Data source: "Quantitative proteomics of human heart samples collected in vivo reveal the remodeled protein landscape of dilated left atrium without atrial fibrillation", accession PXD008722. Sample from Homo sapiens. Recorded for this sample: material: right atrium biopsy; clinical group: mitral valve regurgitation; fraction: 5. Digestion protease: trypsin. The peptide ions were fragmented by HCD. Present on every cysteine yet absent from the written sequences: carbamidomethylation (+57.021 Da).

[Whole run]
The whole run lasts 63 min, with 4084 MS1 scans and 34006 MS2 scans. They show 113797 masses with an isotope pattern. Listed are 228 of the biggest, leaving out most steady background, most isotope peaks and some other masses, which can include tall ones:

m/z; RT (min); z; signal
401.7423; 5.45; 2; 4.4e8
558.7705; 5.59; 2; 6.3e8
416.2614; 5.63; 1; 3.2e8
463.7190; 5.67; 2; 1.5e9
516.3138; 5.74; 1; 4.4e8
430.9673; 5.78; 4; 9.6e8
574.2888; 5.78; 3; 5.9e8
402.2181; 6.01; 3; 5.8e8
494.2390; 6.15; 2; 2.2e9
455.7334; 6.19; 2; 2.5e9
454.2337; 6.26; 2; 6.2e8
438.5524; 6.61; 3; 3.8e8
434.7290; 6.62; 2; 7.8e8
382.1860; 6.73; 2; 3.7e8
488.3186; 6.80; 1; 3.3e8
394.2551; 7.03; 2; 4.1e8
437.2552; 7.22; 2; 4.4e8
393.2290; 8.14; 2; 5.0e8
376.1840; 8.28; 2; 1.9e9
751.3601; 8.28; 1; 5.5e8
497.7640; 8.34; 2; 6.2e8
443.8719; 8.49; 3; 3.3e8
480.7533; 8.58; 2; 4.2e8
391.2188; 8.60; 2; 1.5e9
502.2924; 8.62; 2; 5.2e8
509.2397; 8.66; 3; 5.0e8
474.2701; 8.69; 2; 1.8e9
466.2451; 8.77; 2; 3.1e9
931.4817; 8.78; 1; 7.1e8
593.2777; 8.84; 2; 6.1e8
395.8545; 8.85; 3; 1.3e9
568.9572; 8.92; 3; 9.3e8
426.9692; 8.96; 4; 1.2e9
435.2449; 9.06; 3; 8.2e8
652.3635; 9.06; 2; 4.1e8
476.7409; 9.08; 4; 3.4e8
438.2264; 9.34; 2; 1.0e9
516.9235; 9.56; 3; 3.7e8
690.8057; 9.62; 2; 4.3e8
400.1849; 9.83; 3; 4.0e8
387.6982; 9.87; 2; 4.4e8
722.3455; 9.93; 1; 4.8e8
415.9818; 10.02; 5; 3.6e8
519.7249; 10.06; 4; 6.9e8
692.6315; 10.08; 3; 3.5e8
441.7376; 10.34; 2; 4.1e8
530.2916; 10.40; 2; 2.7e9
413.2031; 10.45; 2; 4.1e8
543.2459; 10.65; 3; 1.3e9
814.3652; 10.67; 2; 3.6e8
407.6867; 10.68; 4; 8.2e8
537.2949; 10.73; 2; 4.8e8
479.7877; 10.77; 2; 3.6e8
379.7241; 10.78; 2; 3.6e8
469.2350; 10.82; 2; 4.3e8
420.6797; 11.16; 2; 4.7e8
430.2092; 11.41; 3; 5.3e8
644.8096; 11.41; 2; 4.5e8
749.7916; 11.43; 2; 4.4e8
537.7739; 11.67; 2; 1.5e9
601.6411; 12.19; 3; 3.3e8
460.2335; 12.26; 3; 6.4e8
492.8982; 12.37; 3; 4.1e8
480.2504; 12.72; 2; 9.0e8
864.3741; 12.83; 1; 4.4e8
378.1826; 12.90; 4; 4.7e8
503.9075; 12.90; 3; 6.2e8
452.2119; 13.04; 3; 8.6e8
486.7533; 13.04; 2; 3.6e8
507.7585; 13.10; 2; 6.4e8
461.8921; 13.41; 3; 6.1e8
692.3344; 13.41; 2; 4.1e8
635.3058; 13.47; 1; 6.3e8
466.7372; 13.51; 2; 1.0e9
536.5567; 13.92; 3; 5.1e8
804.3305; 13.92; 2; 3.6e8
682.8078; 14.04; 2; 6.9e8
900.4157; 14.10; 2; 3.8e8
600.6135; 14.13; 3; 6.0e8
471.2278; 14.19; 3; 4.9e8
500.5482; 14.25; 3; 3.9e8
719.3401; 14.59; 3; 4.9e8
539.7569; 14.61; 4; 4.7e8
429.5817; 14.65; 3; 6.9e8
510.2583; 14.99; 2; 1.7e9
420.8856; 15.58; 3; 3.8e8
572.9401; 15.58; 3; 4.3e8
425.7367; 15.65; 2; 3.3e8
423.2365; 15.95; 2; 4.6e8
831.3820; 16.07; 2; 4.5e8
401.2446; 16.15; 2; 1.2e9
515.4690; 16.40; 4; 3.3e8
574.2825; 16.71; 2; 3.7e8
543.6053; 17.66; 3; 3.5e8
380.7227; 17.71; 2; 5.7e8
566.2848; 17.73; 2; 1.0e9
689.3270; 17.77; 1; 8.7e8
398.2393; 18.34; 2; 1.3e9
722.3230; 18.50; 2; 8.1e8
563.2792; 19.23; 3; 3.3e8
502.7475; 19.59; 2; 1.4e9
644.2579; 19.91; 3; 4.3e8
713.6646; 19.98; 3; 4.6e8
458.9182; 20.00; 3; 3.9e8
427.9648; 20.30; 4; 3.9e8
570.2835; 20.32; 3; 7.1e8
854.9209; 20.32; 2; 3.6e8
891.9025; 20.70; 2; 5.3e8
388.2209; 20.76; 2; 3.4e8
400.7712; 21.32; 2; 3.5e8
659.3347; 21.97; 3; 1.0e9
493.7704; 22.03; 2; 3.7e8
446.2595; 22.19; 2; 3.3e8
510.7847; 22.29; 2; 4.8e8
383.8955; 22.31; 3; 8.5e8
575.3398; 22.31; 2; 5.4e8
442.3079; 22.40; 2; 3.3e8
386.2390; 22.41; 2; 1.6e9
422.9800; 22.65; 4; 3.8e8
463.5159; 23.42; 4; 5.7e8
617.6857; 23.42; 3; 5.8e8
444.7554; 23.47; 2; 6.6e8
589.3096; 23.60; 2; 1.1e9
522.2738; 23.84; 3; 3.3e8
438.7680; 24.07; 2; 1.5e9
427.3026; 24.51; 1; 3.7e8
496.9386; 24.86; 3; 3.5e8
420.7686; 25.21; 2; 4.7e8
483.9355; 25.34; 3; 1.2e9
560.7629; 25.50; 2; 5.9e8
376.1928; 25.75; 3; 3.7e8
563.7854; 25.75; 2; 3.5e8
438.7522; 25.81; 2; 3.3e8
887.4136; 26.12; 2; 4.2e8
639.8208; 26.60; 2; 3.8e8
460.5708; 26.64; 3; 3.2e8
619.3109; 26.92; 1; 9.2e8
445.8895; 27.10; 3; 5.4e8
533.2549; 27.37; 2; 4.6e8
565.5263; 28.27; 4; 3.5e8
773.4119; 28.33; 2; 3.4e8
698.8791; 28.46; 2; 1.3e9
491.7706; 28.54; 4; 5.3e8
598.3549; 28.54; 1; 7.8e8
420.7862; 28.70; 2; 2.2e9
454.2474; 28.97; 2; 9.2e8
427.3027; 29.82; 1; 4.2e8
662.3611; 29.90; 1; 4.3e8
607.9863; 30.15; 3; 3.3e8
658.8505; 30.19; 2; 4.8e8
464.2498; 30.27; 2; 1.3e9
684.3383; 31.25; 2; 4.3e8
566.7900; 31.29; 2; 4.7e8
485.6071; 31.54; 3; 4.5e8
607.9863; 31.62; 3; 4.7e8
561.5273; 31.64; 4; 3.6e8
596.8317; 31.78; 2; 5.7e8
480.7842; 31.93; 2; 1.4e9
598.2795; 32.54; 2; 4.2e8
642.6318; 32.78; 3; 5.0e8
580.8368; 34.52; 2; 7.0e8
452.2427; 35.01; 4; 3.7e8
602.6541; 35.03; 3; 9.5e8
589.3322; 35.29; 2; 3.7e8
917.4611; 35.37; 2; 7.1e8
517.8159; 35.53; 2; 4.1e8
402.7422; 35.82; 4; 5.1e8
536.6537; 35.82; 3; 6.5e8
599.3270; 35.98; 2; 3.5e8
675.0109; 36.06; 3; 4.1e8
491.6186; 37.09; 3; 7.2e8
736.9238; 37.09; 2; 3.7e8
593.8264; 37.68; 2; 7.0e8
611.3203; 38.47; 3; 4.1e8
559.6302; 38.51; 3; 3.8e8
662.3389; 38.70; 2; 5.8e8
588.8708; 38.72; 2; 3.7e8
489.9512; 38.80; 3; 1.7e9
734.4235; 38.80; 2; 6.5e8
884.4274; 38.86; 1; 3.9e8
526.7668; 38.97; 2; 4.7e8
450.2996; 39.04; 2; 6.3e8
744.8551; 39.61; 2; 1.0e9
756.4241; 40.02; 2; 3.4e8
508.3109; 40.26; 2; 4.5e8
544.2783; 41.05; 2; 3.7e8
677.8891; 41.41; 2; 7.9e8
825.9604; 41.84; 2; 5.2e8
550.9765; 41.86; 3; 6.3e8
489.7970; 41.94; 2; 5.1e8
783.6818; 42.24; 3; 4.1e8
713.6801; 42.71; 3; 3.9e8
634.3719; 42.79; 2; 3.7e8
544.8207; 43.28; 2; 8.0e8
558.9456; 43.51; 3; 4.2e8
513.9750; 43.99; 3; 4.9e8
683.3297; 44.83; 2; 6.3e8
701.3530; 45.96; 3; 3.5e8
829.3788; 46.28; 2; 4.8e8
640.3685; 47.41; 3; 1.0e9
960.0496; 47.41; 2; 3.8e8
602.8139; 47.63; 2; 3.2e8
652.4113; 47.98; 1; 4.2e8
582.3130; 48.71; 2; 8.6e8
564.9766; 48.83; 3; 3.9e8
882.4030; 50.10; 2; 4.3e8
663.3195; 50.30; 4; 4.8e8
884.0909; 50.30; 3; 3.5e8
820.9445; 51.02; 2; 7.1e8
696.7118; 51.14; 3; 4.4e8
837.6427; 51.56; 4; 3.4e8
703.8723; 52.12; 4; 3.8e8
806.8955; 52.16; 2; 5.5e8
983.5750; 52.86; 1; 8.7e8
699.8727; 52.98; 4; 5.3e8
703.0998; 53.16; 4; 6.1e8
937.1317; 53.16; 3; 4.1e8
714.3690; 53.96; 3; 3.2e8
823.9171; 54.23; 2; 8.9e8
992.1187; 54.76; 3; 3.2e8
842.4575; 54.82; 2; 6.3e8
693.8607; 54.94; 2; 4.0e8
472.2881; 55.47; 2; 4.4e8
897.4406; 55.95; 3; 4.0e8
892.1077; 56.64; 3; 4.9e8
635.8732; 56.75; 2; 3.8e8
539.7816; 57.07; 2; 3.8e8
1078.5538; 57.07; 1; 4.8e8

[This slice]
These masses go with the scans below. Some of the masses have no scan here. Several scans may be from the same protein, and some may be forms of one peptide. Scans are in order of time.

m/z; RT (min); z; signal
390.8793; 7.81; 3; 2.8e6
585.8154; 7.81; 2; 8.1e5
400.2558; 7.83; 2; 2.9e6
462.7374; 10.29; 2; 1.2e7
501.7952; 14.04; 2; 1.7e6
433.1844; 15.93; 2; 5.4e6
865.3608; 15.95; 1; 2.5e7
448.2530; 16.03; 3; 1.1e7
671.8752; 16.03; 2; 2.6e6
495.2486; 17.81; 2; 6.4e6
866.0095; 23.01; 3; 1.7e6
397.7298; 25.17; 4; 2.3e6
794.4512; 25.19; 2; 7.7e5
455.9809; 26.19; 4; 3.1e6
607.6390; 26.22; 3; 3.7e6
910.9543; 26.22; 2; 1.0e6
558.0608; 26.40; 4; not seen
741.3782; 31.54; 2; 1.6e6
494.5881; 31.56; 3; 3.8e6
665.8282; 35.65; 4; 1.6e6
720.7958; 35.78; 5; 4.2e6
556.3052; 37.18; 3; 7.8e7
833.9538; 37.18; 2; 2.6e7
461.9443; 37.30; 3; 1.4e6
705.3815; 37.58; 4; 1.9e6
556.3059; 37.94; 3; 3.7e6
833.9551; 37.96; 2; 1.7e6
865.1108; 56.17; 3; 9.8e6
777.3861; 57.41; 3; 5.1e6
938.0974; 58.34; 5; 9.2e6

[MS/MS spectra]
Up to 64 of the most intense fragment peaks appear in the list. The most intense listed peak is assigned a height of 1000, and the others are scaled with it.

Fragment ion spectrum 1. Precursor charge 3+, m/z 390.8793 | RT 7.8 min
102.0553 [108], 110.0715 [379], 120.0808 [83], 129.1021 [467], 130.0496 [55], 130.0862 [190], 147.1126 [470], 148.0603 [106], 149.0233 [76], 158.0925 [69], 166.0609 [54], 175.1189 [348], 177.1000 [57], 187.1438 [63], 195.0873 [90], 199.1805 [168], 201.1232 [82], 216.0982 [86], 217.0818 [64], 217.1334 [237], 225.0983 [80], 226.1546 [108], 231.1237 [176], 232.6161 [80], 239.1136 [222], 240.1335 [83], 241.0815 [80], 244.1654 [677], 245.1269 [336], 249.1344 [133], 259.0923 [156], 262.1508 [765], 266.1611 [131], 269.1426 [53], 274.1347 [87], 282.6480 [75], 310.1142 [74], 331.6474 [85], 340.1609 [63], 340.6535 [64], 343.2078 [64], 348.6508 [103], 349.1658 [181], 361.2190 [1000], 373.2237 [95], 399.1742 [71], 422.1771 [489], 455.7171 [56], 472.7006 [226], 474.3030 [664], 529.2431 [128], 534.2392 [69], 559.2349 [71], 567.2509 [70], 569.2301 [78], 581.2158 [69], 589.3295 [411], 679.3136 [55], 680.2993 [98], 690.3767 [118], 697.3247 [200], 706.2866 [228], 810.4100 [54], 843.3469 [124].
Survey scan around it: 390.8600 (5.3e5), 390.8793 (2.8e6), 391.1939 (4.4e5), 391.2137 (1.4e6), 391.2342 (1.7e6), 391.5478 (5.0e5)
Best match: KHSQTDLVSR
Certainty: 0.99
Lower-ranked matches: none
Peak annotations: 361.2190 (y_3), 262.1508 (y_2), 474.3030 (y_4), 589.3295 (y_5), 110.0715 (imm(H)), 175.1189 (y_1), 245.1269 (y_2-NH3), 697.3247 (b_6), 349.1658 (b_6^2), 249.1344 (b_2-NH3), 266.1611 (b_2), 690.3767 (y_6), 680.2993 (b_6-NH3), 216.0982 (SQ internal), 225.0983 (HS internal), 232.6161 (b_4-NH3^2), 282.6480 (b_5-H2O^2), 158.0925 (y_1-NH3), 343.2078 (y_3-H2O), 340.6535 (b_6-NH3^2), 217.0818 (TD internal), 340.1609 (b_6-H2O^2), 177.1000 (b_3^2), 679.3136 (b_6-H2O), 810.4100 (b_7)

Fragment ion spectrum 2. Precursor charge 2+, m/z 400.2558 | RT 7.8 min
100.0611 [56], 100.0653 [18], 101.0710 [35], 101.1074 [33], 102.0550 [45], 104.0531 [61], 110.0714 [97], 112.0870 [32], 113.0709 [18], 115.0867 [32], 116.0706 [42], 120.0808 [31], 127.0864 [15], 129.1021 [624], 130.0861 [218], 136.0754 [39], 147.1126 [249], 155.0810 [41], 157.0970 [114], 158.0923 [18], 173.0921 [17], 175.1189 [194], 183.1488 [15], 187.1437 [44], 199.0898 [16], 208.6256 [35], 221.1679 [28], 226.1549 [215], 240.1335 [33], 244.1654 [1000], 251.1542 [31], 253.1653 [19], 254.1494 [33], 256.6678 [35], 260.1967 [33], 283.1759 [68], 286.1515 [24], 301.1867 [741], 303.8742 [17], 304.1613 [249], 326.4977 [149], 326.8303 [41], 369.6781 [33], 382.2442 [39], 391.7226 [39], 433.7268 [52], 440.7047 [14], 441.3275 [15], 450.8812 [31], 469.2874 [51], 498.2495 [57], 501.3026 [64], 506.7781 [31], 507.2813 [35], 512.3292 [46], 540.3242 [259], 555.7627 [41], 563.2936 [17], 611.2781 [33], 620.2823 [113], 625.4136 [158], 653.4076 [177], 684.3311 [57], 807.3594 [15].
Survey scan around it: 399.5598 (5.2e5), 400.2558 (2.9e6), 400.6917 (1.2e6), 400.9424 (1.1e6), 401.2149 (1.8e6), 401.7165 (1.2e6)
Best match: unknown

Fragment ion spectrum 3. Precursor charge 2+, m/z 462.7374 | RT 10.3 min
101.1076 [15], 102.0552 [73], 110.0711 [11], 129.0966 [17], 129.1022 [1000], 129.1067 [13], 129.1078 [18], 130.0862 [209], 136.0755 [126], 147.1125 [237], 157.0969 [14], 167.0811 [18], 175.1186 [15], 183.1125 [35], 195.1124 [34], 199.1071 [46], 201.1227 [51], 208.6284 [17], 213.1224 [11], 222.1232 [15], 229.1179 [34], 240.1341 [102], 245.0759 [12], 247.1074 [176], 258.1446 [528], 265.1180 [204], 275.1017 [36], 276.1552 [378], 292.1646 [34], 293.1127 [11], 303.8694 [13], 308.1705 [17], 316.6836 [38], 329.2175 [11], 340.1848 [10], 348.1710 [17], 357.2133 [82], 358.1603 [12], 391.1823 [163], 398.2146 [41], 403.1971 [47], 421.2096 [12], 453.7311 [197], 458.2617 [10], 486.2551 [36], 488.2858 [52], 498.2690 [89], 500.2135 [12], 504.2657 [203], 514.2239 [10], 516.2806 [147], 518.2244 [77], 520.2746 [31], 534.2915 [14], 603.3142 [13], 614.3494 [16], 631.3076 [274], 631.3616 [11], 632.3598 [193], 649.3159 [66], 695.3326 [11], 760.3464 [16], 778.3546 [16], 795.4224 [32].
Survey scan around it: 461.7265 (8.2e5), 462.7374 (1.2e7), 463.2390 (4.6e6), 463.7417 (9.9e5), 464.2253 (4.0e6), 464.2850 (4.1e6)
Best match: EYKIDEK
Certainty: 0.99
Lower-ranked matches: none
Peak annotations: 129.1022 (y_1-H2O), 258.1446 (y_2-H2O), 276.1552 (y_2), 631.3076 (b_5-H2O), 147.1125 (y_1), 130.0862 (y_1-NH3), 265.1180 (a_2), 504.2657 (y_4), 453.7311 (prec-H2O^2), 632.3598 (y_5), 391.1823 (y_3), 516.2806 (b_4-H2O), 136.0755 (imm(Y)), 357.2133 (KID internal), 102.0552 (a_1), 649.3159 (b_5), 201.1227 (ID-CO internal), 403.1971 (b_3-H2O), 398.2146 (y_6^2), 316.6836 (y_5^2), 486.2551 (y_4-H2O), 275.1017 (b_2-H2O), 292.1646 (YK internal), 229.1179 (ID internal), 795.4224 (y_6), 520.2746 (YKID internal), 308.1705 (y_5-NH3^2), 760.3464 (b_6-H2O), 778.3546 (b_6), 614.3494 (y_5-H2O), 101.1076 (imm(K)), 534.2915 (b_4), 358.1603 (IDE internal), 245.0759 (DE internal), 421.2096 (b_3), 293.1127 (b_2)

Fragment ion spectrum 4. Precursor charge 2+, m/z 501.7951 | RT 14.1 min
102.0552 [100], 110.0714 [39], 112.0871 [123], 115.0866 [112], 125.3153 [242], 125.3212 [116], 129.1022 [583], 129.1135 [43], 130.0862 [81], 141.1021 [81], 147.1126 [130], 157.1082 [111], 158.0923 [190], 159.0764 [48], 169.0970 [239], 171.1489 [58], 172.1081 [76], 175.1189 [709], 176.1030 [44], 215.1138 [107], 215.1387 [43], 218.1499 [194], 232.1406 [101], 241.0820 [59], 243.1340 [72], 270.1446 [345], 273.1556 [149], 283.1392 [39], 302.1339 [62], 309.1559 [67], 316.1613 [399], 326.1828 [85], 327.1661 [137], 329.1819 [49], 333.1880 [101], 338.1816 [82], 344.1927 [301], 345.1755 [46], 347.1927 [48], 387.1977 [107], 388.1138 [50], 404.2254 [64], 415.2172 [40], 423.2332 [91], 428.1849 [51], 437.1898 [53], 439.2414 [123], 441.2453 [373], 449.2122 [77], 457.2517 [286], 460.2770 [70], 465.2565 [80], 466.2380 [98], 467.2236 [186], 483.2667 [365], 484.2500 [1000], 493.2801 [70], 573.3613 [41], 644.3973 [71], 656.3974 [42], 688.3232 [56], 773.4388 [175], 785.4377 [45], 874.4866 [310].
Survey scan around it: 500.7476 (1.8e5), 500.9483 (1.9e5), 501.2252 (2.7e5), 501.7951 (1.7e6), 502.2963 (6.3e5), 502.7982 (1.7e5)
Best match: KTEALLEAK
Certainty: 0.90
Lower-ranked matches: none
Peak annotations: 129.1022 (y_1-H2O), 874.4866 (y_8), 218.1499 (y_2), 773.4388 (y_7), 147.1126 (y_1), 102.0552 (imm(E)), 130.0862 (y_1-NH3), 644.3973 (y_6), 460.2770 (y_4), 493.2801 (prec-NH3^2), 329.1819 (y_3-H2O), 347.1927 (y_3), 785.4377 (b_7), 656.3974 (b_6), 573.3613 (y_5)

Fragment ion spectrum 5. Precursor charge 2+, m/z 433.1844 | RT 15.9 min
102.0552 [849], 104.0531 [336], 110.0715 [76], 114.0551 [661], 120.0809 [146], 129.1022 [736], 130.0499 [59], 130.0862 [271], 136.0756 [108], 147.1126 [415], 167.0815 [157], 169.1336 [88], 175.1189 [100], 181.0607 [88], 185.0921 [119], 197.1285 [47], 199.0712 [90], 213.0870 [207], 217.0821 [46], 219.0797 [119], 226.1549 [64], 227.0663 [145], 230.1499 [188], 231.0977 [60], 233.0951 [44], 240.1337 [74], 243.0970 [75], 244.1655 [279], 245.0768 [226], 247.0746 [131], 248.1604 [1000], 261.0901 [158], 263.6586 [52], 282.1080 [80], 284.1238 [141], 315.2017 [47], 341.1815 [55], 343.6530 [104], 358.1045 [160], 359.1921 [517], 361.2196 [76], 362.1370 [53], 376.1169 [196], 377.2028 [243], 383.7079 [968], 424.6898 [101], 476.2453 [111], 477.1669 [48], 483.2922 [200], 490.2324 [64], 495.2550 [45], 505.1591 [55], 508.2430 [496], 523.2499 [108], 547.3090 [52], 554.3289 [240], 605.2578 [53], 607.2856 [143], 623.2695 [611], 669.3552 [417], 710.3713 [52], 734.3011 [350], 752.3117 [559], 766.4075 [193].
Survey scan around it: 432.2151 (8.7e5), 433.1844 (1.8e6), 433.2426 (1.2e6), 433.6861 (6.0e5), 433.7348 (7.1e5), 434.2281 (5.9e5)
Best match: [Acetyl]-AEDMETK
Certainty: 0.99
Lower-ranked matches: none
Peak annotations: 248.1604 (y_2), 102.0552 (imm(E)), 129.1022 (y_1-H2O), 114.0551 (b_1), 623.2695 (y_5), 752.3117 (y_6), 359.1921 (y_3-H2O), 508.2430 (y_4), 147.1126 (y_1), 734.3011 (y_6-H2O), 104.0531 (imm(M)), 130.0862 (y_1-NH3), 377.2028 (y_3), 245.0768 (ED internal), 213.0870 (ET-H2O internal), 376.1169 (EDM internal), 230.1499 (y_2-H2O), 358.1045 (EDM-H2O internal), 261.0901 (ME internal), 227.0663 (ED-H2O internal), 247.0746 (DM internal), 219.0797 (DM-CO internal), 243.0970 (b_2), 490.2324 (y_4-H2O), 231.0977 (ET internal), 505.1591 (EDME internal), 362.1370 (MET internal), 605.2578 (y_5-H2O), 477.1669 (DMET internal), 217.0821 (ED-CO internal), 233.0951 (ME-CO internal)

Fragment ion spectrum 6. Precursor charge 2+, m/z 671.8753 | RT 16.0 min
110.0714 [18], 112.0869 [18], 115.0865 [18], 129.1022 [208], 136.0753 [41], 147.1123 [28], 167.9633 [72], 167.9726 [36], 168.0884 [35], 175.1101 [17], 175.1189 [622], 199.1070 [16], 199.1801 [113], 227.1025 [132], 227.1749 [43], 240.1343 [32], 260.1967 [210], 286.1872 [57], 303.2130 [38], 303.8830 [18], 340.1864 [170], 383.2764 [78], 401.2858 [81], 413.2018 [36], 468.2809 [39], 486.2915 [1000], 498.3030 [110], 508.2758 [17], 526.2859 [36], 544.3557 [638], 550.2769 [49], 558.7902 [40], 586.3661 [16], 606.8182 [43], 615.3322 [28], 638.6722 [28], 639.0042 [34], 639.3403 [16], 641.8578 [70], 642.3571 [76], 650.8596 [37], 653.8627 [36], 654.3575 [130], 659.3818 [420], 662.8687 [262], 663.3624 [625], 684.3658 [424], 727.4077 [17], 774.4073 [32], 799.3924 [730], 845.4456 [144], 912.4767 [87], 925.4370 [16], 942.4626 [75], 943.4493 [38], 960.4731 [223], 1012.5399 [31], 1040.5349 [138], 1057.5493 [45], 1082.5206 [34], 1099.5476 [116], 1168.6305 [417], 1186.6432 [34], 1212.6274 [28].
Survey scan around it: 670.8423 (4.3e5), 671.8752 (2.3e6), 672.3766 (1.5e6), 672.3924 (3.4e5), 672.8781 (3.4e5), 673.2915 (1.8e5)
Best match: LLRDADDLQKR
Certainty: 0.99
Lower-ranked matches: none
Peak annotations: 799.3924 (b_7), 544.3557 (y_4), 663.3624 (prec-NH3^2), 175.1189 (y_1), 684.3658 (b_6), 659.3818 (y_5), 1168.6305 (b_10), 662.8687 (prec-H2O^2), 960.4731 (y_8), 845.4456 (y_7), 1040.5349 (b_9), 1099.5476 (y_9-NH3), 199.1801 (a_2), 498.3030 (b_4), 912.4767 (b_8), 383.2764 (b_3), 642.3571 (y_5-NH3), 942.4626 (y_8-H2O), 286.1872 (y_2-NH3), 550.2769 (y_9-NH3^2), 227.1749 (b_2), 606.8182 (y_10-NH3^2), 558.7902 (y_9^2), 943.4493 (y_8-NH3), 303.2130 (y_2), 774.4073 (y_6), 1012.5399 (a_9), 615.3322 (y_10^2), 1212.6274 (y_10-NH3), 112.0869 (imm(R-NH3))

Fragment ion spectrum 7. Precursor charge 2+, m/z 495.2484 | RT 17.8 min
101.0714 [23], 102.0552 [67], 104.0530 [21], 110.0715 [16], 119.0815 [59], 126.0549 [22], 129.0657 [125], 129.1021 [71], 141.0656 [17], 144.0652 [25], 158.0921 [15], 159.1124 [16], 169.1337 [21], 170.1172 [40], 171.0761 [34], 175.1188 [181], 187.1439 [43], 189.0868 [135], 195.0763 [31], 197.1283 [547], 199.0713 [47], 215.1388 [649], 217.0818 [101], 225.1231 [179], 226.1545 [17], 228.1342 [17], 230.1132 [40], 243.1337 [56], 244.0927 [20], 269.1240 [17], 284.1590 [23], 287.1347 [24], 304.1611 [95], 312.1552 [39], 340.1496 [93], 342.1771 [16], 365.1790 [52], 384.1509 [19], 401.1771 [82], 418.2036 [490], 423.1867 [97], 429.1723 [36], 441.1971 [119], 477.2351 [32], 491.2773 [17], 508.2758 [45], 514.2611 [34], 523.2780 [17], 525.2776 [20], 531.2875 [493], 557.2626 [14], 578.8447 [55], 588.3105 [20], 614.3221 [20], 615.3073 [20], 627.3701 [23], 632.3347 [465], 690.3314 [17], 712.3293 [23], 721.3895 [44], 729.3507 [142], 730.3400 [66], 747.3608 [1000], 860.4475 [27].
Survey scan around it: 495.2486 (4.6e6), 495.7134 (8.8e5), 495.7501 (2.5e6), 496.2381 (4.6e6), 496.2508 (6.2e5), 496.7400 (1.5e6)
Best match: EIDTLNER
Certainty: 0.99
Lower-ranked matches: none
Peak annotations: 747.3608 (y_6), 215.1388 (a_2), 531.2875 (y_4), 418.2036 (y_3), 632.3347 (y_5), 175.1188 (y_1), 225.1231 (b_2-H2O), 729.3507 (y_6-H2O), 189.0868 (DT-CO internal), 441.1971 (b_4-H2O), 217.0818 (DT internal), 304.1611 (y_2), 340.1496 (b_3-H2O), 401.1771 (y_3-NH3), 102.0552 (a_1), 730.3400 (y_6-NH3), 243.1337 (b_2), 365.1790 (y_6-H2O^2), 199.0713 (DT-H2O internal), 514.2611 (y_4-NH3), 860.4475 (y_7), 287.1347 (y_2-NH3), 614.3221 (y_5-H2O), 615.3073 (y_5-NH3), 244.0927 (NE internal), 228.1342 (LN internal), 158.0921 (y_1-NH3)

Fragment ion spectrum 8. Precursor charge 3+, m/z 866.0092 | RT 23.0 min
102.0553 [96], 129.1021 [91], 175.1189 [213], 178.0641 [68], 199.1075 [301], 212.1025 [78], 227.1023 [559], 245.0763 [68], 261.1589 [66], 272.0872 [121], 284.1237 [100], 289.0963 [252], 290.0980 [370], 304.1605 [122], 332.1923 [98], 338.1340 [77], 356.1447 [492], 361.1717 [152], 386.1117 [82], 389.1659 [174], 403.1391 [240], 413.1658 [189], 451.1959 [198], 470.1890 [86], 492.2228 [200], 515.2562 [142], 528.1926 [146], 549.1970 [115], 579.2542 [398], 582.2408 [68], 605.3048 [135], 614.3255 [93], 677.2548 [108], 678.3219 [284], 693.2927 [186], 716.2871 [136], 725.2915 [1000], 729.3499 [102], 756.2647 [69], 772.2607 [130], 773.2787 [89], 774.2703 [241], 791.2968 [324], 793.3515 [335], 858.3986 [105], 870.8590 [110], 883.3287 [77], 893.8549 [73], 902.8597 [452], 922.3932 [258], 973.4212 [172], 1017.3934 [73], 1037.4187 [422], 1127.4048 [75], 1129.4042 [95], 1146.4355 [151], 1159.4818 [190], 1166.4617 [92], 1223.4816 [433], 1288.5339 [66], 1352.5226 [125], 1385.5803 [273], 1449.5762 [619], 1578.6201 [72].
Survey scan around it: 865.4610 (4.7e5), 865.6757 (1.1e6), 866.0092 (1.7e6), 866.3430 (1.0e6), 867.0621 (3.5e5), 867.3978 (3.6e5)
Best match: SSDVCQNPEEPEGEDEDVQM[Oxidation]ER isolated at M+1
Certainty: 0.99
Lower-ranked matches: none
Peak annotations: 725.2915 (y_12^2), 1449.5762 (y_12), 227.1023 (PE internal), 356.1447 (PEE internal), 902.8597 (y_15^2), 1223.4816 (y_10), 1037.4187 (y_8), 579.2542 (y_4), 290.0980 (b_3), 793.3515 (y_6), 791.2968 (b_7), 199.1075 (PE-CO internal), 678.3219 (y_5), 1385.5803 (y_12-CH4SO), 922.3932 (y_7), 289.0963 (CQ internal), 774.2703 (b_7-NH3), 403.1391 (CQN internal), 175.1189 (y_1), 451.1959 (y_3), 1159.4818 (y_10-CH4SO), 413.1658 (EPEG internal), 693.2927 (y_12-CH4SO^2), 389.1659 (b_4), 973.4212 (y_8-CH4SO), 361.1717 (a_4), 1146.4355 (b_10), 528.1926 (PEGED internal), 515.2562 (y_4-CH4SO), 716.2871 (y_12-H2O^2), 1352.5226 (y_11), 304.1605 (y_2), 272.0872 (b_3-H2O), 549.1970 (b_5), 870.8590 (y_15-CH4SO^2), 677.2548 (b_6), 858.3986 (y_7-CH4SO), 729.3499 (y_6-CH4SO), 284.1237 (PEG internal), 102.0553 (imm(E)), 1129.4042 (b_10-NH3), 614.3255 (y_5-CH4SO), 1166.4617 (y_9), 470.1890 (NPEE internal), 212.1025 (NP internal), 338.1340 (PEE-H2O internal), 893.8549 (y_15-H2O^2), 1017.3934 (b_9), 1578.6201 (y_13), 245.0763 (ED internal), 582.2408 (PEEPE internal), 1288.5339 (y_11-CH4SO)

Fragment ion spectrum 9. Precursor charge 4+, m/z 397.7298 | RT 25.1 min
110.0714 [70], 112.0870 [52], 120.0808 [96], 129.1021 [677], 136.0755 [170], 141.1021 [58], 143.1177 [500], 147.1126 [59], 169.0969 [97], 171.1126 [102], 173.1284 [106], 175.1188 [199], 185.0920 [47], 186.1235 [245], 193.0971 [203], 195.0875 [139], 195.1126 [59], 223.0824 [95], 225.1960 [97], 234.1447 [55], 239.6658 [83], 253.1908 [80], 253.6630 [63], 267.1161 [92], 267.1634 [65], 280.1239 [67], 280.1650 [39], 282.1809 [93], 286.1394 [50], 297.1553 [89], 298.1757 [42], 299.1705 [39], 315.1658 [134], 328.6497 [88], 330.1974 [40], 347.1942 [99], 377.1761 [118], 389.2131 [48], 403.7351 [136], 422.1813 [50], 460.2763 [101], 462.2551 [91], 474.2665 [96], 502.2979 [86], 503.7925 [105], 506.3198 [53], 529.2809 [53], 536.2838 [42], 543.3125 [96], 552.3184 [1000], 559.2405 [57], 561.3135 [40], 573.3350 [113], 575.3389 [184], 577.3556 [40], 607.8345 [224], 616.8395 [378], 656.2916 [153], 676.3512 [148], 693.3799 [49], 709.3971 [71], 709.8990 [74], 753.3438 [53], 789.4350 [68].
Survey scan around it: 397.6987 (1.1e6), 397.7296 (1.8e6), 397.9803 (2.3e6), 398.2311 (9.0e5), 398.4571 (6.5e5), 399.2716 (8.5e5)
Best match: AVGKEPSLIFTNRR
Certainty: 0.99
Lower-ranked matches: none
Peak annotations: 552.3184 (y_9^2), 143.1177 (a_2), 616.8395 (y_10^2), 186.1235 (GK internal), 607.8345 (y_10-H2O^2), 175.1188 (y_1), 676.3512 (y_5-NH3), 403.7351 (y_6^2), 315.1658 (GKE internal), 503.7925 (y_8^2), 171.1126 (b_2), 460.2763 (y_7^2), 347.1942 (y_5^2), 543.3125 (y_9-H2O^2), 120.0808 (imm(F)), 297.1553 (GKE-H2O internal), 709.8990 (y_12^2 iso1), 709.3971 (y_12^2), 789.4350 (y_6-NH3), 529.2809 (y_4-NH3), 112.0870 (imm(R-NH3)), 693.3799 (y_5), 185.0920 (PS internal), 298.1757 (PSL internal), 280.1650 (PSL-H2O internal)
Probable second peptide in the scan: SIRGFCLPPHCSR [z=4] - 422.1813 (y_3), 559.2405 (y_4), 561.3135 (b_5), 656.2916 (y_5), 753.3438 (y_6)

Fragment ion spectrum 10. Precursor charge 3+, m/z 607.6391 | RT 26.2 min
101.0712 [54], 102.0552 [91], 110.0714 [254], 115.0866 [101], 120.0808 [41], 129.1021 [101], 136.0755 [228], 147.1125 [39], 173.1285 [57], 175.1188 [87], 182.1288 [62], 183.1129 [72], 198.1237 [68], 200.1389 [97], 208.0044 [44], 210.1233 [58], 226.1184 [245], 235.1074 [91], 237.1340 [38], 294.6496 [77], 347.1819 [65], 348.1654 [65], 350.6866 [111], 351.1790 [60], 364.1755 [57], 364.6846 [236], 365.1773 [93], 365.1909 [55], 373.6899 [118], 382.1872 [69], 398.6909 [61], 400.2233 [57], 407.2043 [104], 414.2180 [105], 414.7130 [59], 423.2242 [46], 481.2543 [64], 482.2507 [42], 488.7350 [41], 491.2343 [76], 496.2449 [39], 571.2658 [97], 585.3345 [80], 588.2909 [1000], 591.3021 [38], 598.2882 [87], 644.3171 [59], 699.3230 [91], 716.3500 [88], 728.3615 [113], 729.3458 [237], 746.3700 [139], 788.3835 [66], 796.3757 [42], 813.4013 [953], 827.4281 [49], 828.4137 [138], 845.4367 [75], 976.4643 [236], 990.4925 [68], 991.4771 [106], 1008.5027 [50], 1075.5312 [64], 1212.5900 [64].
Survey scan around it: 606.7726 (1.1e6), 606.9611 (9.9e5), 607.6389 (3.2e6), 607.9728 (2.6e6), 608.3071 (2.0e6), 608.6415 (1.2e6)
Best match: QVHPFHVYPQPGMQR
Certainty: 0.99
Lower-ranked matches: none
Peak annotations: 588.2909 (y_5), 813.4013 (y_7), 110.0714 (imm(H)), 226.1184 (PQ internal), 729.3458 (b_6-NH3), 364.6846 (b_6-H2O^2), 976.4643 (y_8), 136.0755 (imm(Y)), 746.3700 (b_6), 828.4137 (b_7-NH3), 373.6899 (b_6^2), 728.3615 (b_6-H2O), 991.4771 (b_8-NH3), 414.2180 (b_7-H2O^2), 407.2043 (y_7^2), 571.2658 (y_5-NH3), 200.1389 (a_2), 365.1773 (b_6-NH3^2), 699.3230 (y_6-NH3), 716.3500 (y_6), 598.2882 (y_10-NH3^2), 175.1188 (y_1), 294.6496 (y_5^2), 491.2343 (y_4), 845.4367 (b_7), 382.1872 (HPF internal), 198.1237 (PQ-CO internal), 990.4925 (b_8-H2O), 348.1654 (b_3-NH3), 347.1819 (b_3-H2O), 1212.5900 (y_10), 481.2543 (VHPF internal), 1075.5312 (y_9), 398.6909 (y_7-NH3^2), 644.3171 (PFHVY internal), 414.7130 (b_7-NH3^2), 210.1233 (b_2-H2O), 365.1909 (b_3), 101.0712 (a_1), 1008.5027 (b_8), 827.4281 (b_7-H2O), 423.2242 (b_7^2), 796.3757 (y_7-NH3), 120.0808 (imm(F)), 488.7350 (y_8^2), 496.2449 (b_8-NH3^2), 591.3021 (b_5-H2O), 237.1340 (VH internal)

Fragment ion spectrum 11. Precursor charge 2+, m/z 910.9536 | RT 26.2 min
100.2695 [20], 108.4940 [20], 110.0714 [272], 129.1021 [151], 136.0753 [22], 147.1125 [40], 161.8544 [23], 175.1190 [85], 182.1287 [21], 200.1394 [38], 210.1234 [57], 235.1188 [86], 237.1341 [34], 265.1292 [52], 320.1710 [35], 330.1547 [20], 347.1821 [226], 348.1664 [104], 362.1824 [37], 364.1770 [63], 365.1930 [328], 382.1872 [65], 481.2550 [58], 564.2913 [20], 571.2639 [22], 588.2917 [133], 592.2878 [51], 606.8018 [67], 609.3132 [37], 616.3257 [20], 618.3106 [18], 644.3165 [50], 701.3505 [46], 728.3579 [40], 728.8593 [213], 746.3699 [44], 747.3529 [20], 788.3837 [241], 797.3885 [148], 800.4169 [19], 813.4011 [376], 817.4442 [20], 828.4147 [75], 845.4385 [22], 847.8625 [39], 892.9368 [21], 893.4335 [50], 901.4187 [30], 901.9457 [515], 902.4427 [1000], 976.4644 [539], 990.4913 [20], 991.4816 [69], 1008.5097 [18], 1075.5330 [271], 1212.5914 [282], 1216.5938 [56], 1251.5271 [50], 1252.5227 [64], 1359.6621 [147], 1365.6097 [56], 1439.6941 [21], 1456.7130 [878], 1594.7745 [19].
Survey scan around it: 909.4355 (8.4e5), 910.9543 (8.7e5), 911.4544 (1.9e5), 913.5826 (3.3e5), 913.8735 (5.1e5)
The same neutral mass as scan 10, in a different charge state and at about the same time. Shared peaks include that scan's b_7, b_8, y_1, y_5, y_7, y_8, y_9 and y_10.
Best match: QVHPFHVYPQPGMQR
Certainty: 0.99
Lower-ranked matches: none
Peak annotations: 902.4427 (prec-NH3^2), 1456.7130 (y_12), 976.4644 (y_8), 901.9457 (prec-H2O^2), 813.4011 (y_7), 365.1930 (b_3), 1212.5914 (y_10), 110.0714 (imm(H)), 1075.5330 (y_9), 347.1821 (b_3-H2O), 728.8593 (y_12^2), 797.3885 (y_13^2), 1359.6621 (y_11), 588.2917 (y_5), 348.1664 (b_3-NH3), 235.1188 (HP internal), 175.1190 (y_1), 828.4147 (b_7-NH3), 991.4816 (b_8-NH3), 606.8018 (y_10^2), 382.1872 (HPF internal), 481.2550 (VHPF internal), 210.1234 (b_2-H2O), 1216.5938 (b_10-NH3), 592.2878 (b_5-NH3), 644.3165 (PFHVY internal), 746.3699 (b_6), 728.3579 (b_6-H2O), 200.1394 (a_2), 609.3132 (b_5), 237.1341 (VH internal), 571.2639 (y_5-NH3), 136.0753 (imm(Y)), 845.4385 (b_7), 1439.6941 (y_12-NH3), 990.4913 (b_8-H2O), 817.4442 (a_7), 1008.5097 (b_8)

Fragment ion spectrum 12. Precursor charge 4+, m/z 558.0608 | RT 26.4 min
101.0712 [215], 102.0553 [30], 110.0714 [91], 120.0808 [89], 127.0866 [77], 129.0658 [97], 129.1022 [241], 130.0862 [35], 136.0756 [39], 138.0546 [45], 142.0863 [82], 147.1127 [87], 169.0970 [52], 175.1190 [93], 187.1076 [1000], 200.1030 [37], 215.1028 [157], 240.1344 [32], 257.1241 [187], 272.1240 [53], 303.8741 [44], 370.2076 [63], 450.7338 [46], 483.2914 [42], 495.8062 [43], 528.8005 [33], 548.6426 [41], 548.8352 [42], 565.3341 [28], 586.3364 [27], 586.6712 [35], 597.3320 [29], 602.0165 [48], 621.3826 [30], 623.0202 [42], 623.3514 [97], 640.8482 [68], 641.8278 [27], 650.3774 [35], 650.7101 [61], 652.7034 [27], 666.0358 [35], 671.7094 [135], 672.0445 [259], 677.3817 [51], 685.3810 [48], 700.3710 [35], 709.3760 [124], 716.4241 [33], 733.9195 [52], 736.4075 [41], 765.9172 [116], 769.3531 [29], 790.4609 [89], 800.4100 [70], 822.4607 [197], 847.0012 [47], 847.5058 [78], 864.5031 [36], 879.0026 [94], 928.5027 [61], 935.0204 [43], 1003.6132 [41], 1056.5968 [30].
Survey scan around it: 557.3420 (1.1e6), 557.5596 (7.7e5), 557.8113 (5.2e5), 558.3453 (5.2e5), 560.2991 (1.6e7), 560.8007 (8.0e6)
Best match: DVGAQILLHSHKKDILM[Oxidation]HR isolated at M+2
Certainty: 0.98
Lower-ranked matches: none
Peak annotations: 187.1076 (a_2), 672.0445 (y_17^3 iso1), 101.0712 (imm(Q)), 822.4607 (y_13^2), 257.1241 (GAQ internal), 215.1028 (b_2), 671.7094 (y_17^3), 709.3760 (y_11^2), 765.9172 (y_12^2), 129.0658 (GA internal), 879.0026 (y_14^2), 175.1190 (y_1), 110.0714 (imm(H)), 790.4609 (y_13-CH4SO^2), 847.5058 (y_14-CH4SO^2 iso1), 800.4100 (y_6), 640.8482 (y_10^2), 370.2076 (GAQI internal), 928.5027 (y_7), 272.1240 (b_3), 733.9195 (y_12-CH4SO^2), 677.3817 (y_11-CH4SO^2), 685.3810 (y_5), 847.0012 (y_14-CH4SO^2), 736.4075 (y_6-CH4SO), 548.6426 (y_13^3), 200.1030 (AQ internal), 864.5031 (y_7-CH4SO), 586.6712 (y_14^3 iso1), 700.3710 (y_11-H2O^2), 528.8005 (y_8^2), 1056.5968 (y_8), 621.3826 (y_5-CH4SO), 597.3320 (y_9^2), 565.3341 (y_9-CH4SO^2), 652.7034 (y_16^3), 586.3364 (y_14^3)

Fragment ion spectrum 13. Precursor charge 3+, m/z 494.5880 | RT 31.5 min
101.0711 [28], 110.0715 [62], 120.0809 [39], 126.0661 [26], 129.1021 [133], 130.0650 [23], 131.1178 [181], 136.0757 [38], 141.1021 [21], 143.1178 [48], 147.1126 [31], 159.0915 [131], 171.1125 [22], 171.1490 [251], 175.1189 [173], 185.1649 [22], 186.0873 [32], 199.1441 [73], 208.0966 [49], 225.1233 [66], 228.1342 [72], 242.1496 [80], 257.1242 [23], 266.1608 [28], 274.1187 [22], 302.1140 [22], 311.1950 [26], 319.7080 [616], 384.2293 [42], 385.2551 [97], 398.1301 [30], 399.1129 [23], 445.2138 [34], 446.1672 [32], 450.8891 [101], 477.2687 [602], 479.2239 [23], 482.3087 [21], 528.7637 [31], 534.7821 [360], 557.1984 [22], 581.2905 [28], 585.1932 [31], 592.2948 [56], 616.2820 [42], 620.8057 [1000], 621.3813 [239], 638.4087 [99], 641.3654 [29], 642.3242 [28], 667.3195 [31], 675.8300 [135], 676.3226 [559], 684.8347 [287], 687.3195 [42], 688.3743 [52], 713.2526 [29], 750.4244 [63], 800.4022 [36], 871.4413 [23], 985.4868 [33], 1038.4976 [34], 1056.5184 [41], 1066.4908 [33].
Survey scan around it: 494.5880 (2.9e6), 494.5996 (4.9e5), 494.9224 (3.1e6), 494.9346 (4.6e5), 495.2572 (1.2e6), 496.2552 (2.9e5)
Best match: IQGDDWEPRPLR
Certainty: 0.99
Lower-ranked matches: none
Peak annotations: 620.8057 (y_10^2), 319.7080 (y_5^2), 477.2687 (y_7^2), 676.3226 (y_11-NH3^2), 534.7821 (y_8^2), 684.8347 (y_11^2), 621.3813 (y_5-NH3), 175.1189 (y_1), 675.8300 (y_11-H2O^2), 159.0915 (imm(W)), 638.4087 (y_5), 385.2551 (y_3), 242.1496 (b_2), 225.1233 (b_2-NH3), 750.4244 (y_6-NH3), 592.2948 (y_9^2), 384.2293 (y_6^2), 186.0873 (QG internal), 101.0711 (imm(Q)), 311.1950 (y_5-NH3^2), 302.1140 (DW internal), 274.1187 (DW-CO internal)

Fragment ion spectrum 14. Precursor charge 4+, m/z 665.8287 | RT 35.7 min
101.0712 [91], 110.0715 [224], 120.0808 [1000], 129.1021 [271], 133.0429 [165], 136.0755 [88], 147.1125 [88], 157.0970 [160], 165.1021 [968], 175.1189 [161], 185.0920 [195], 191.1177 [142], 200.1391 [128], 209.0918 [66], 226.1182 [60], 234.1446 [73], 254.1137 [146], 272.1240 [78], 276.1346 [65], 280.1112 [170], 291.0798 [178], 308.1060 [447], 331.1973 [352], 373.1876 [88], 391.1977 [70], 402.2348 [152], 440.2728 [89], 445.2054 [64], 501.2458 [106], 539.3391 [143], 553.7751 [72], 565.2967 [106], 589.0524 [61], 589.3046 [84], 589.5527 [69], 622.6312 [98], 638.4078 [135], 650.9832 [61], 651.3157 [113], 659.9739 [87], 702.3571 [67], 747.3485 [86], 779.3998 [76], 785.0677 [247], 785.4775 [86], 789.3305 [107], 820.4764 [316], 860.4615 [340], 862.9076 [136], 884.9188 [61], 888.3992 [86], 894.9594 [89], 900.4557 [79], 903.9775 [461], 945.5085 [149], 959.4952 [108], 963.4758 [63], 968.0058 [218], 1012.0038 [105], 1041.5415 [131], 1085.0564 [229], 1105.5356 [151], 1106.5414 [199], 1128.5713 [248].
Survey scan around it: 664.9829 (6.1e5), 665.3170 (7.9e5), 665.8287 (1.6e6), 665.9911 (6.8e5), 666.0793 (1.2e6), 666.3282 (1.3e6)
Best match: FCPSSFQSPTRPPLASPTHYAPSK
Certainty: 0.99
Lower-ranked matches: none
Peak annotations: 120.0808 (imm(F)), 903.9775 (y_17^2), 308.1060 (b_2), 331.1973 (y_3), 860.4615 (y_16^2), 129.1021 (y_1-H2O), 1128.5713 (y_21^2), 785.0677 (y_22^3), 1085.0564 (y_20^2), 110.0715 (imm(H)), 968.0058 (y_18^2), 185.0920 (PS internal), 280.1112 (a_2), 133.0429 (imm(C(cam))), 157.0970 (y_3-H2O^2), 402.2348 (y_4), 254.1137 (PSS-H2O internal), 1041.5415 (y_19^2), 959.4952 (y_18-NH3^2), 565.2967 (y_5), 101.0712 (imm(Q)), 136.0755 (imm(Y)), 147.1125 (y_1), 589.3046 (y_22^4 iso1), 900.4557 (y_8), 272.1240 (PSS internal), 234.1446 (y_2), 589.5527 (y_22^4 iso2), 702.3571 (y_6), 276.1346 (FQ internal), 589.0524 (y_22^4)

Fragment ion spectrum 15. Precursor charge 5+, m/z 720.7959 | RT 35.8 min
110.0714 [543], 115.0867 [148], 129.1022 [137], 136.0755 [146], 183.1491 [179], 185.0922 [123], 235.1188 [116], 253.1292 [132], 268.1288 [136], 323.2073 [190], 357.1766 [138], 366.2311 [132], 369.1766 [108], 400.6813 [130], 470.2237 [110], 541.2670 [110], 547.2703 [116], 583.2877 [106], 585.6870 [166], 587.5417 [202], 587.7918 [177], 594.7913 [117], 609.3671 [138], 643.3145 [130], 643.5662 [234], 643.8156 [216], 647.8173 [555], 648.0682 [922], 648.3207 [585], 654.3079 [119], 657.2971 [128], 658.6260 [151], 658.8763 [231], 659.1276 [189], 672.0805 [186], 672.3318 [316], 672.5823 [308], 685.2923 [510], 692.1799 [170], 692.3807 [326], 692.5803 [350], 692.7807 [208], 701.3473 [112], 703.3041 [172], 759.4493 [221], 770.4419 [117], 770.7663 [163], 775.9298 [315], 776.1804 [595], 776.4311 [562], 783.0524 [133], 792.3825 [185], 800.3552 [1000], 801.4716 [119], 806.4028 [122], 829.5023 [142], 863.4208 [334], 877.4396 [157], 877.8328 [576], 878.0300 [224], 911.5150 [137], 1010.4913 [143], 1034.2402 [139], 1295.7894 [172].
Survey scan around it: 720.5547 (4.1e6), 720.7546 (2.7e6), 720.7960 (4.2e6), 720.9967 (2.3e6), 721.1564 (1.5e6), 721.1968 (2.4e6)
Best match: AAPSTAPAEATPPKPGEAEAPPKHPGVLKVEAILEK isolated at M+1
Certainty: 0.80
Lower-ranked matches: none
Peak annotations: 877.8328 (y_25^3), 110.0714 (imm(H)), 692.5803 (y_34^5 iso2), 692.3807 (y_34^5 iso1), 878.0300 (y_16^2), 692.7807 (y_34^5 iso3), 1295.7894 (y_12), 692.1799 (y_34^5), 585.6870 (y_16^3), 115.0867 (a_2), 829.5023 (y_15^2), 1034.2402 (y_30^3), 609.3671 (y_17^3), 911.5150 (y_26^3), 129.1022 (y_1-H2O), 801.4716 (y_7)

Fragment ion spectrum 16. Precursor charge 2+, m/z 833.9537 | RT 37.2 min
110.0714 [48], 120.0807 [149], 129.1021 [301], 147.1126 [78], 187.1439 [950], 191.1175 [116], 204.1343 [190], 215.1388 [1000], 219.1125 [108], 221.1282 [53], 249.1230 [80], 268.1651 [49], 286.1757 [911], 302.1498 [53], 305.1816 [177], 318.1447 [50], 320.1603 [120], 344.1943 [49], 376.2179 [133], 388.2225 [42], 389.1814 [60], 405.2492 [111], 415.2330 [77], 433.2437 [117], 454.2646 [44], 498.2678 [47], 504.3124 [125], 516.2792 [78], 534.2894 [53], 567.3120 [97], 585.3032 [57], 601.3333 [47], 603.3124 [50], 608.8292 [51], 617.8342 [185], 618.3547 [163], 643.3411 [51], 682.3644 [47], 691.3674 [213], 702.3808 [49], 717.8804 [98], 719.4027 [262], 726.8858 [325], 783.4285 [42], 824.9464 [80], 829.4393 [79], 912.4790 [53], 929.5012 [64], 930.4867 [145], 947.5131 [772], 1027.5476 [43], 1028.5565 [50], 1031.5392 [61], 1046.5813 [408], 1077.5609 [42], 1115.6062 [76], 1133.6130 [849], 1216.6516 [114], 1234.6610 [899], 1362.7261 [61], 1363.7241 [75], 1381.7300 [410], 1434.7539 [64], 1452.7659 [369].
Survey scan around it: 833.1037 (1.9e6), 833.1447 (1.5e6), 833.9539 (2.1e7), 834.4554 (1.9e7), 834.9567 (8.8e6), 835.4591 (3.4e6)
Best match: TLAFTSVDLTNKATGK
Certainty: 0.99
Lower-ranked matches: none
Peak annotations: 215.1388 (b_2), 187.1439 (a_2), 286.1757 (b_3), 1234.6610 (y_12), 1133.6130 (y_11), 947.5131 (y_9), 1381.7300 (y_13), 1046.5813 (y_10), 1452.7659 (y_14), 726.8858 (y_14^2), 129.1021 (y_1-H2O), 719.4027 (y_7), 691.3674 (y_13^2), 204.1343 (y_2), 617.8342 (y_12^2), 305.1816 (y_3), 618.3547 (y_6), 120.0807 (imm(F)), 930.4867 (b_9-H2O), 376.2179 (y_4), 504.3124 (y_5), 320.1603 (AFT internal), 433.2437 (b_4), 191.1175 (AF-CO internal), 1216.6516 (y_12-H2O), 405.2492 (a_4), 219.1125 (AF internal), 717.8804 (y_14-H2O^2), 567.3120 (y_11^2), 249.1230 (FT internal), 824.9464 (prec-H2O^2), 516.2792 (b_5-H2O), 147.1126 (y_1), 415.2330 (b_4-H2O), 1115.6062 (y_11-H2O), 1363.7241 (y_13-H2O), 929.5012 (y_9-H2O), 1434.7539 (y_14-H2O), 1031.5392 (b_10-H2O), 1362.7261 (b_13), 302.1498 (AFT-H2O internal), 534.2894 (b_5), 221.1282 (FT-CO internal), 608.8292 (y_12-H2O^2), 603.3124 (b_6-H2O), 344.1943 (TNK internal), 702.3808 (b_7-H2O), 268.1651 (b_3-H2O), 682.3644 (y_13-H2O^2), 601.3333 (y_6-NH3), 783.4285 (y_15^2)

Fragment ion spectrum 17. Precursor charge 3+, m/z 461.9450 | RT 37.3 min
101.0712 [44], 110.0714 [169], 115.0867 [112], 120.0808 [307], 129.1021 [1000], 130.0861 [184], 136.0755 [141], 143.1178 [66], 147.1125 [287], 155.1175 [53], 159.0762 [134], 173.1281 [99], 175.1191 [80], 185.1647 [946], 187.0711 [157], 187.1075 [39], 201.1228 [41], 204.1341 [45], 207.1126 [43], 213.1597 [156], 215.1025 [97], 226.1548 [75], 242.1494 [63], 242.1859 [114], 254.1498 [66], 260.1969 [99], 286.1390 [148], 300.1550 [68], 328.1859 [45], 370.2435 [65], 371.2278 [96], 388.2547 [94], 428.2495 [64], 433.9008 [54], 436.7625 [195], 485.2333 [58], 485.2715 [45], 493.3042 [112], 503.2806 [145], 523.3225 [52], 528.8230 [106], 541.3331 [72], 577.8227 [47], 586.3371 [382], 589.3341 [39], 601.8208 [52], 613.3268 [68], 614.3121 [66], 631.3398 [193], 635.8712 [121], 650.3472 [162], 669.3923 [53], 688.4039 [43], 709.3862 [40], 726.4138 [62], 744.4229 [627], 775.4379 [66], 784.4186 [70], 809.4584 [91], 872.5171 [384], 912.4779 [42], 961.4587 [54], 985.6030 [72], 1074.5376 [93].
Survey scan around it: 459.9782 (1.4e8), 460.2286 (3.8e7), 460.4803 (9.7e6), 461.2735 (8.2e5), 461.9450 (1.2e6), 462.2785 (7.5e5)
Best match: LVDALKLQDQLK
Certainty: 0.99
Lower-ranked matches: none
Peak annotations: 129.1021 (y_1-H2O), 185.1647 (a_2), 744.4229 (y_6), 872.5171 (y_7), 586.3371 (y_10^2), 147.1125 (y_1), 436.7625 (y_7^2), 631.3398 (y_5), 130.0861 (y_1-NH3), 187.0711 (DA internal), 213.1597 (b_2), 286.1390 (VDA internal), 503.2806 (y_4), 159.0762 (DA-CO internal), 635.8712 (y_11^2), 242.1859 (y_2-H2O), 493.3042 (y_8^2), 528.8230 (y_9^2), 260.1969 (y_2), 215.1025 (VD internal), 371.2278 (y_3-NH3), 388.2547 (y_3), 985.6030 (y_8), 613.3268 (y_5-H2O), 300.1550 (DAL internal), 614.3121 (y_5-NH3), 370.2435 (y_3-H2O), 428.2495 (y_7-NH3^2), 242.1494 (LQ internal), 726.4138 (y_6-H2O), 485.2333 (LQDQ internal), 577.8227 (y_10-NH3^2), 485.2715 (y_4-H2O), 328.1859 (b_3), 101.0712 (imm(Q)), 187.1075 (VD-CO internal)

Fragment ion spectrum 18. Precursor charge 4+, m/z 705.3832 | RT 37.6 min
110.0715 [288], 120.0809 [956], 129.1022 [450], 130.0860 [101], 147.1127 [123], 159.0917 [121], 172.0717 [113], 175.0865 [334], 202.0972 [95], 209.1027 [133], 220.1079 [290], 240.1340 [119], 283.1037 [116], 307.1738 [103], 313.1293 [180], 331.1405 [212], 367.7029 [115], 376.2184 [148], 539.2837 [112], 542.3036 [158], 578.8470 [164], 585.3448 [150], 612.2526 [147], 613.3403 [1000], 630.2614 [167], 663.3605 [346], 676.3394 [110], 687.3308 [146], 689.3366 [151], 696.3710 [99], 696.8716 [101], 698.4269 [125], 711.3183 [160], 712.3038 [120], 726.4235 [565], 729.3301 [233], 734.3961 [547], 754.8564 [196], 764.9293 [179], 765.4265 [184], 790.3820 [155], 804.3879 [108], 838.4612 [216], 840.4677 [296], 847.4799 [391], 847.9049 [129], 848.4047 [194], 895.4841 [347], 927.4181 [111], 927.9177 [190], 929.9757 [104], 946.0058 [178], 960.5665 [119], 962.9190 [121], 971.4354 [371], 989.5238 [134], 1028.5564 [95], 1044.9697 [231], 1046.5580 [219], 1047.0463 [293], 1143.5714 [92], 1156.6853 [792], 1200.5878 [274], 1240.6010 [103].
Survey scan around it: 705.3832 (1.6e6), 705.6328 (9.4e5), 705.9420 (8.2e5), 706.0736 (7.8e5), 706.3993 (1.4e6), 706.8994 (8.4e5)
Best match: VRTANALNSTNFDEKPVIIASCLRK isolated at M+1
Certainty: 0.99
Lower-ranked matches: none
Peak annotations: 613.3403 (b_6), 120.0809 (b_2-NH3^2), 1156.6853 (y_10), 726.4235 (b_7), 734.3961 (y_6), 129.1022 (y_1-H2O), 847.4799 (y_7), 895.4841 (y_15^2), 663.3605 (y_5), 840.4677 (b_8), 838.4612 (y_14^2), 765.4265 (y_13^2 iso1), 764.9293 (y_13^2), 946.0058 (y_16^2), 578.8470 (y_10^2), 542.3036 (b_5), 585.3448 (a_6), 989.5238 (y_17^2), 698.4269 (a_7), 147.1127 (y_1), 960.5665 (y_8), 367.7029 (y_6^2), 307.1738 (b_6^2), 130.0860 (y_1-NH3), 1028.5564 (b_10)

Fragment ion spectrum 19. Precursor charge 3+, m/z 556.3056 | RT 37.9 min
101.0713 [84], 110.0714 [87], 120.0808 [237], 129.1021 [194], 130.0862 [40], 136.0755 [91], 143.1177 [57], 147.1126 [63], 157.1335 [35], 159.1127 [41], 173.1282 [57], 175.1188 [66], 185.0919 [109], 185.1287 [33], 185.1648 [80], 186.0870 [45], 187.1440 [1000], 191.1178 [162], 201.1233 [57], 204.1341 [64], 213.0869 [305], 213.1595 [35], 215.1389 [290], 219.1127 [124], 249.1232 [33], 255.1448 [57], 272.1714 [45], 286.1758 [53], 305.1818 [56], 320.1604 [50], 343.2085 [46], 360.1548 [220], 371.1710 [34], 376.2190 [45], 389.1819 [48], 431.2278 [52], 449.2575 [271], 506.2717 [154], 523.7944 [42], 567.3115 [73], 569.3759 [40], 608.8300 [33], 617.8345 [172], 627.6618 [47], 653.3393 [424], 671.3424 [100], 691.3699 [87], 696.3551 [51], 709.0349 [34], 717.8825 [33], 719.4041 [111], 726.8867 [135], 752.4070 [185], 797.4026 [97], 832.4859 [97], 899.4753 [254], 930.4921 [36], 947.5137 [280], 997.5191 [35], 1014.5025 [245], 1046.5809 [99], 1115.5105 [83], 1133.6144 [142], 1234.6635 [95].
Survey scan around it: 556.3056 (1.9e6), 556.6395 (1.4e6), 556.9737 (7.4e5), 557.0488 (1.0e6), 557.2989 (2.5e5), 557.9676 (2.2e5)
Same neutral mass as scan 16, in a different charge state. Recurring here: that scan's y_9, y_10, y_11, y_11^2, y_12, y_12^2, y_13^2 and y_14^2.
Best match: TLAFTSVDLTNKATGK
Certainty: 0.99
Lower-ranked matches: none
Peak annotations: 187.1440 (a_2), 215.1389 (b_2), 947.5137 (y_9), 120.0808 (imm(F)), 129.1021 (y_1-H2O), 617.8345 (y_12^2), 191.1178 (AF-CO internal), 1133.6144 (y_11), 726.8867 (y_14^2), 219.1127 (AF internal), 719.4041 (y_7), 1046.5809 (y_10), 832.4859 (y_8), 1234.6635 (y_12), 691.3699 (y_13^2), 567.3115 (y_11^2), 204.1341 (y_2), 147.1126 (y_1), 305.1818 (y_3), 286.1758 (b_3), 320.1604 (AFT internal), 376.2190 (y_4), 523.7944 (y_10^2), 130.0862 (y_1-NH3), 930.4921 (b_9-H2O), 157.1335 (LA-CO internal), 249.1232 (FT internal), 185.1287 (LA internal), 608.8300 (y_12-H2O^2), 717.8825 (y_14-H2O^2)

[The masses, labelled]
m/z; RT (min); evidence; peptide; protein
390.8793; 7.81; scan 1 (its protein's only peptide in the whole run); KHSQTDLVSR; TP53I11 (rests on one peptide)
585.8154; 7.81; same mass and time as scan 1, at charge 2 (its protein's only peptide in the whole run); KHSQTDLVSR; TP53I11 (rests on one peptide)
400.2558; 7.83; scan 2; unknown; -
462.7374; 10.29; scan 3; EYKIDEK; RAD23B
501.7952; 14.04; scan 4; KTEALLEAK; GOLGA4
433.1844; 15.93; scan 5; [Acetyl]-AEDMETK; COX6B1
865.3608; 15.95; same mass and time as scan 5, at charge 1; [Acetyl]-AEDMETK; COX6B1
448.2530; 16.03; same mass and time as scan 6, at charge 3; LLRDADDLQKR; APOE
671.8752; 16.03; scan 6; LLRDADDLQKR; APOE
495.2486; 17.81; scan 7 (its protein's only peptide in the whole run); EIDTLNER; WDR37 (rests on one peptide)
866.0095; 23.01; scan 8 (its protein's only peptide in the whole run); SSDVCQNPEEPEGEDEDVQM[Oxidation]ER isolated at M+1; ABCA8 (rests on one peptide)
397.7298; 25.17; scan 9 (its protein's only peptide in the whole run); AVGKEPSLIFTNRR; VLDLR (rests on one peptide)
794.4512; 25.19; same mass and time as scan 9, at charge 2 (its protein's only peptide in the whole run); AVGKEPSLIFTNRR; VLDLR (rests on one peptide)
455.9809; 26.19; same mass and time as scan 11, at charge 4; QVHPFHVYPQPGMQR; BAG3
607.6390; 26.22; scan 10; QVHPFHVYPQPGMQR; BAG3
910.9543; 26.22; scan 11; QVHPFHVYPQPGMQR; BAG3
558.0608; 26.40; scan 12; DVGAQILLHSHKKDILM[Oxidation]HR isolated at M+2; CNDP2
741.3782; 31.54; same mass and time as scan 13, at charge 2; IQGDDWEPRPLR; BAG3
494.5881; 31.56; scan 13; IQGDDWEPRPLR; BAG3
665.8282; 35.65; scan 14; FCPSSFQSPTRPPLASPTHYAPSK; PRKAG2
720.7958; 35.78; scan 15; AAPSTAPAEATPPKPGEAEAPPKHPGVLKVEAILEK isolated at M+1 (uncertain); BAG3, if the peptide is right
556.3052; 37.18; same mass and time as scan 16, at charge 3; TLAFTSVDLTNKATGK; ACOT13
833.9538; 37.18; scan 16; TLAFTSVDLTNKATGK; ACOT13
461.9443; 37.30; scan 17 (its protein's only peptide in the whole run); LVDALKLQDQLK; ABCA8 (or a close relative) (rests on one peptide)
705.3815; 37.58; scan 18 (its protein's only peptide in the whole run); VRTANALNSTNFDEKPVIIASCLRK isolated at M+1; ABCA8 (rests on one peptide)
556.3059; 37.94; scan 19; TLAFTSVDLTNKATGK; ACOT13
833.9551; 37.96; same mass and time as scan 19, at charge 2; TLAFTSVDLTNKATGK; ACOT13
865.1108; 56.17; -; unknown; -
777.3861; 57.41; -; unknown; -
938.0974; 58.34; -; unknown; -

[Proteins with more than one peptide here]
- Scans 8, 17 and 18: 3 peptides of ABC-type organic anion transporter ABCA8 (ABCA8, O94911). These scans cover residues 1241-1287 and 1401-1412 of its 1621 residues. 1 of the peptides could also come from a close relative.
- Scans 10, 11 and 13: 2 peptides of BAG family molecular chaperone regulator 3 (BAG3, O95817). These scans cover residues 107-121 and 250-261 of its 575 residues. Scan 15 may belong here too.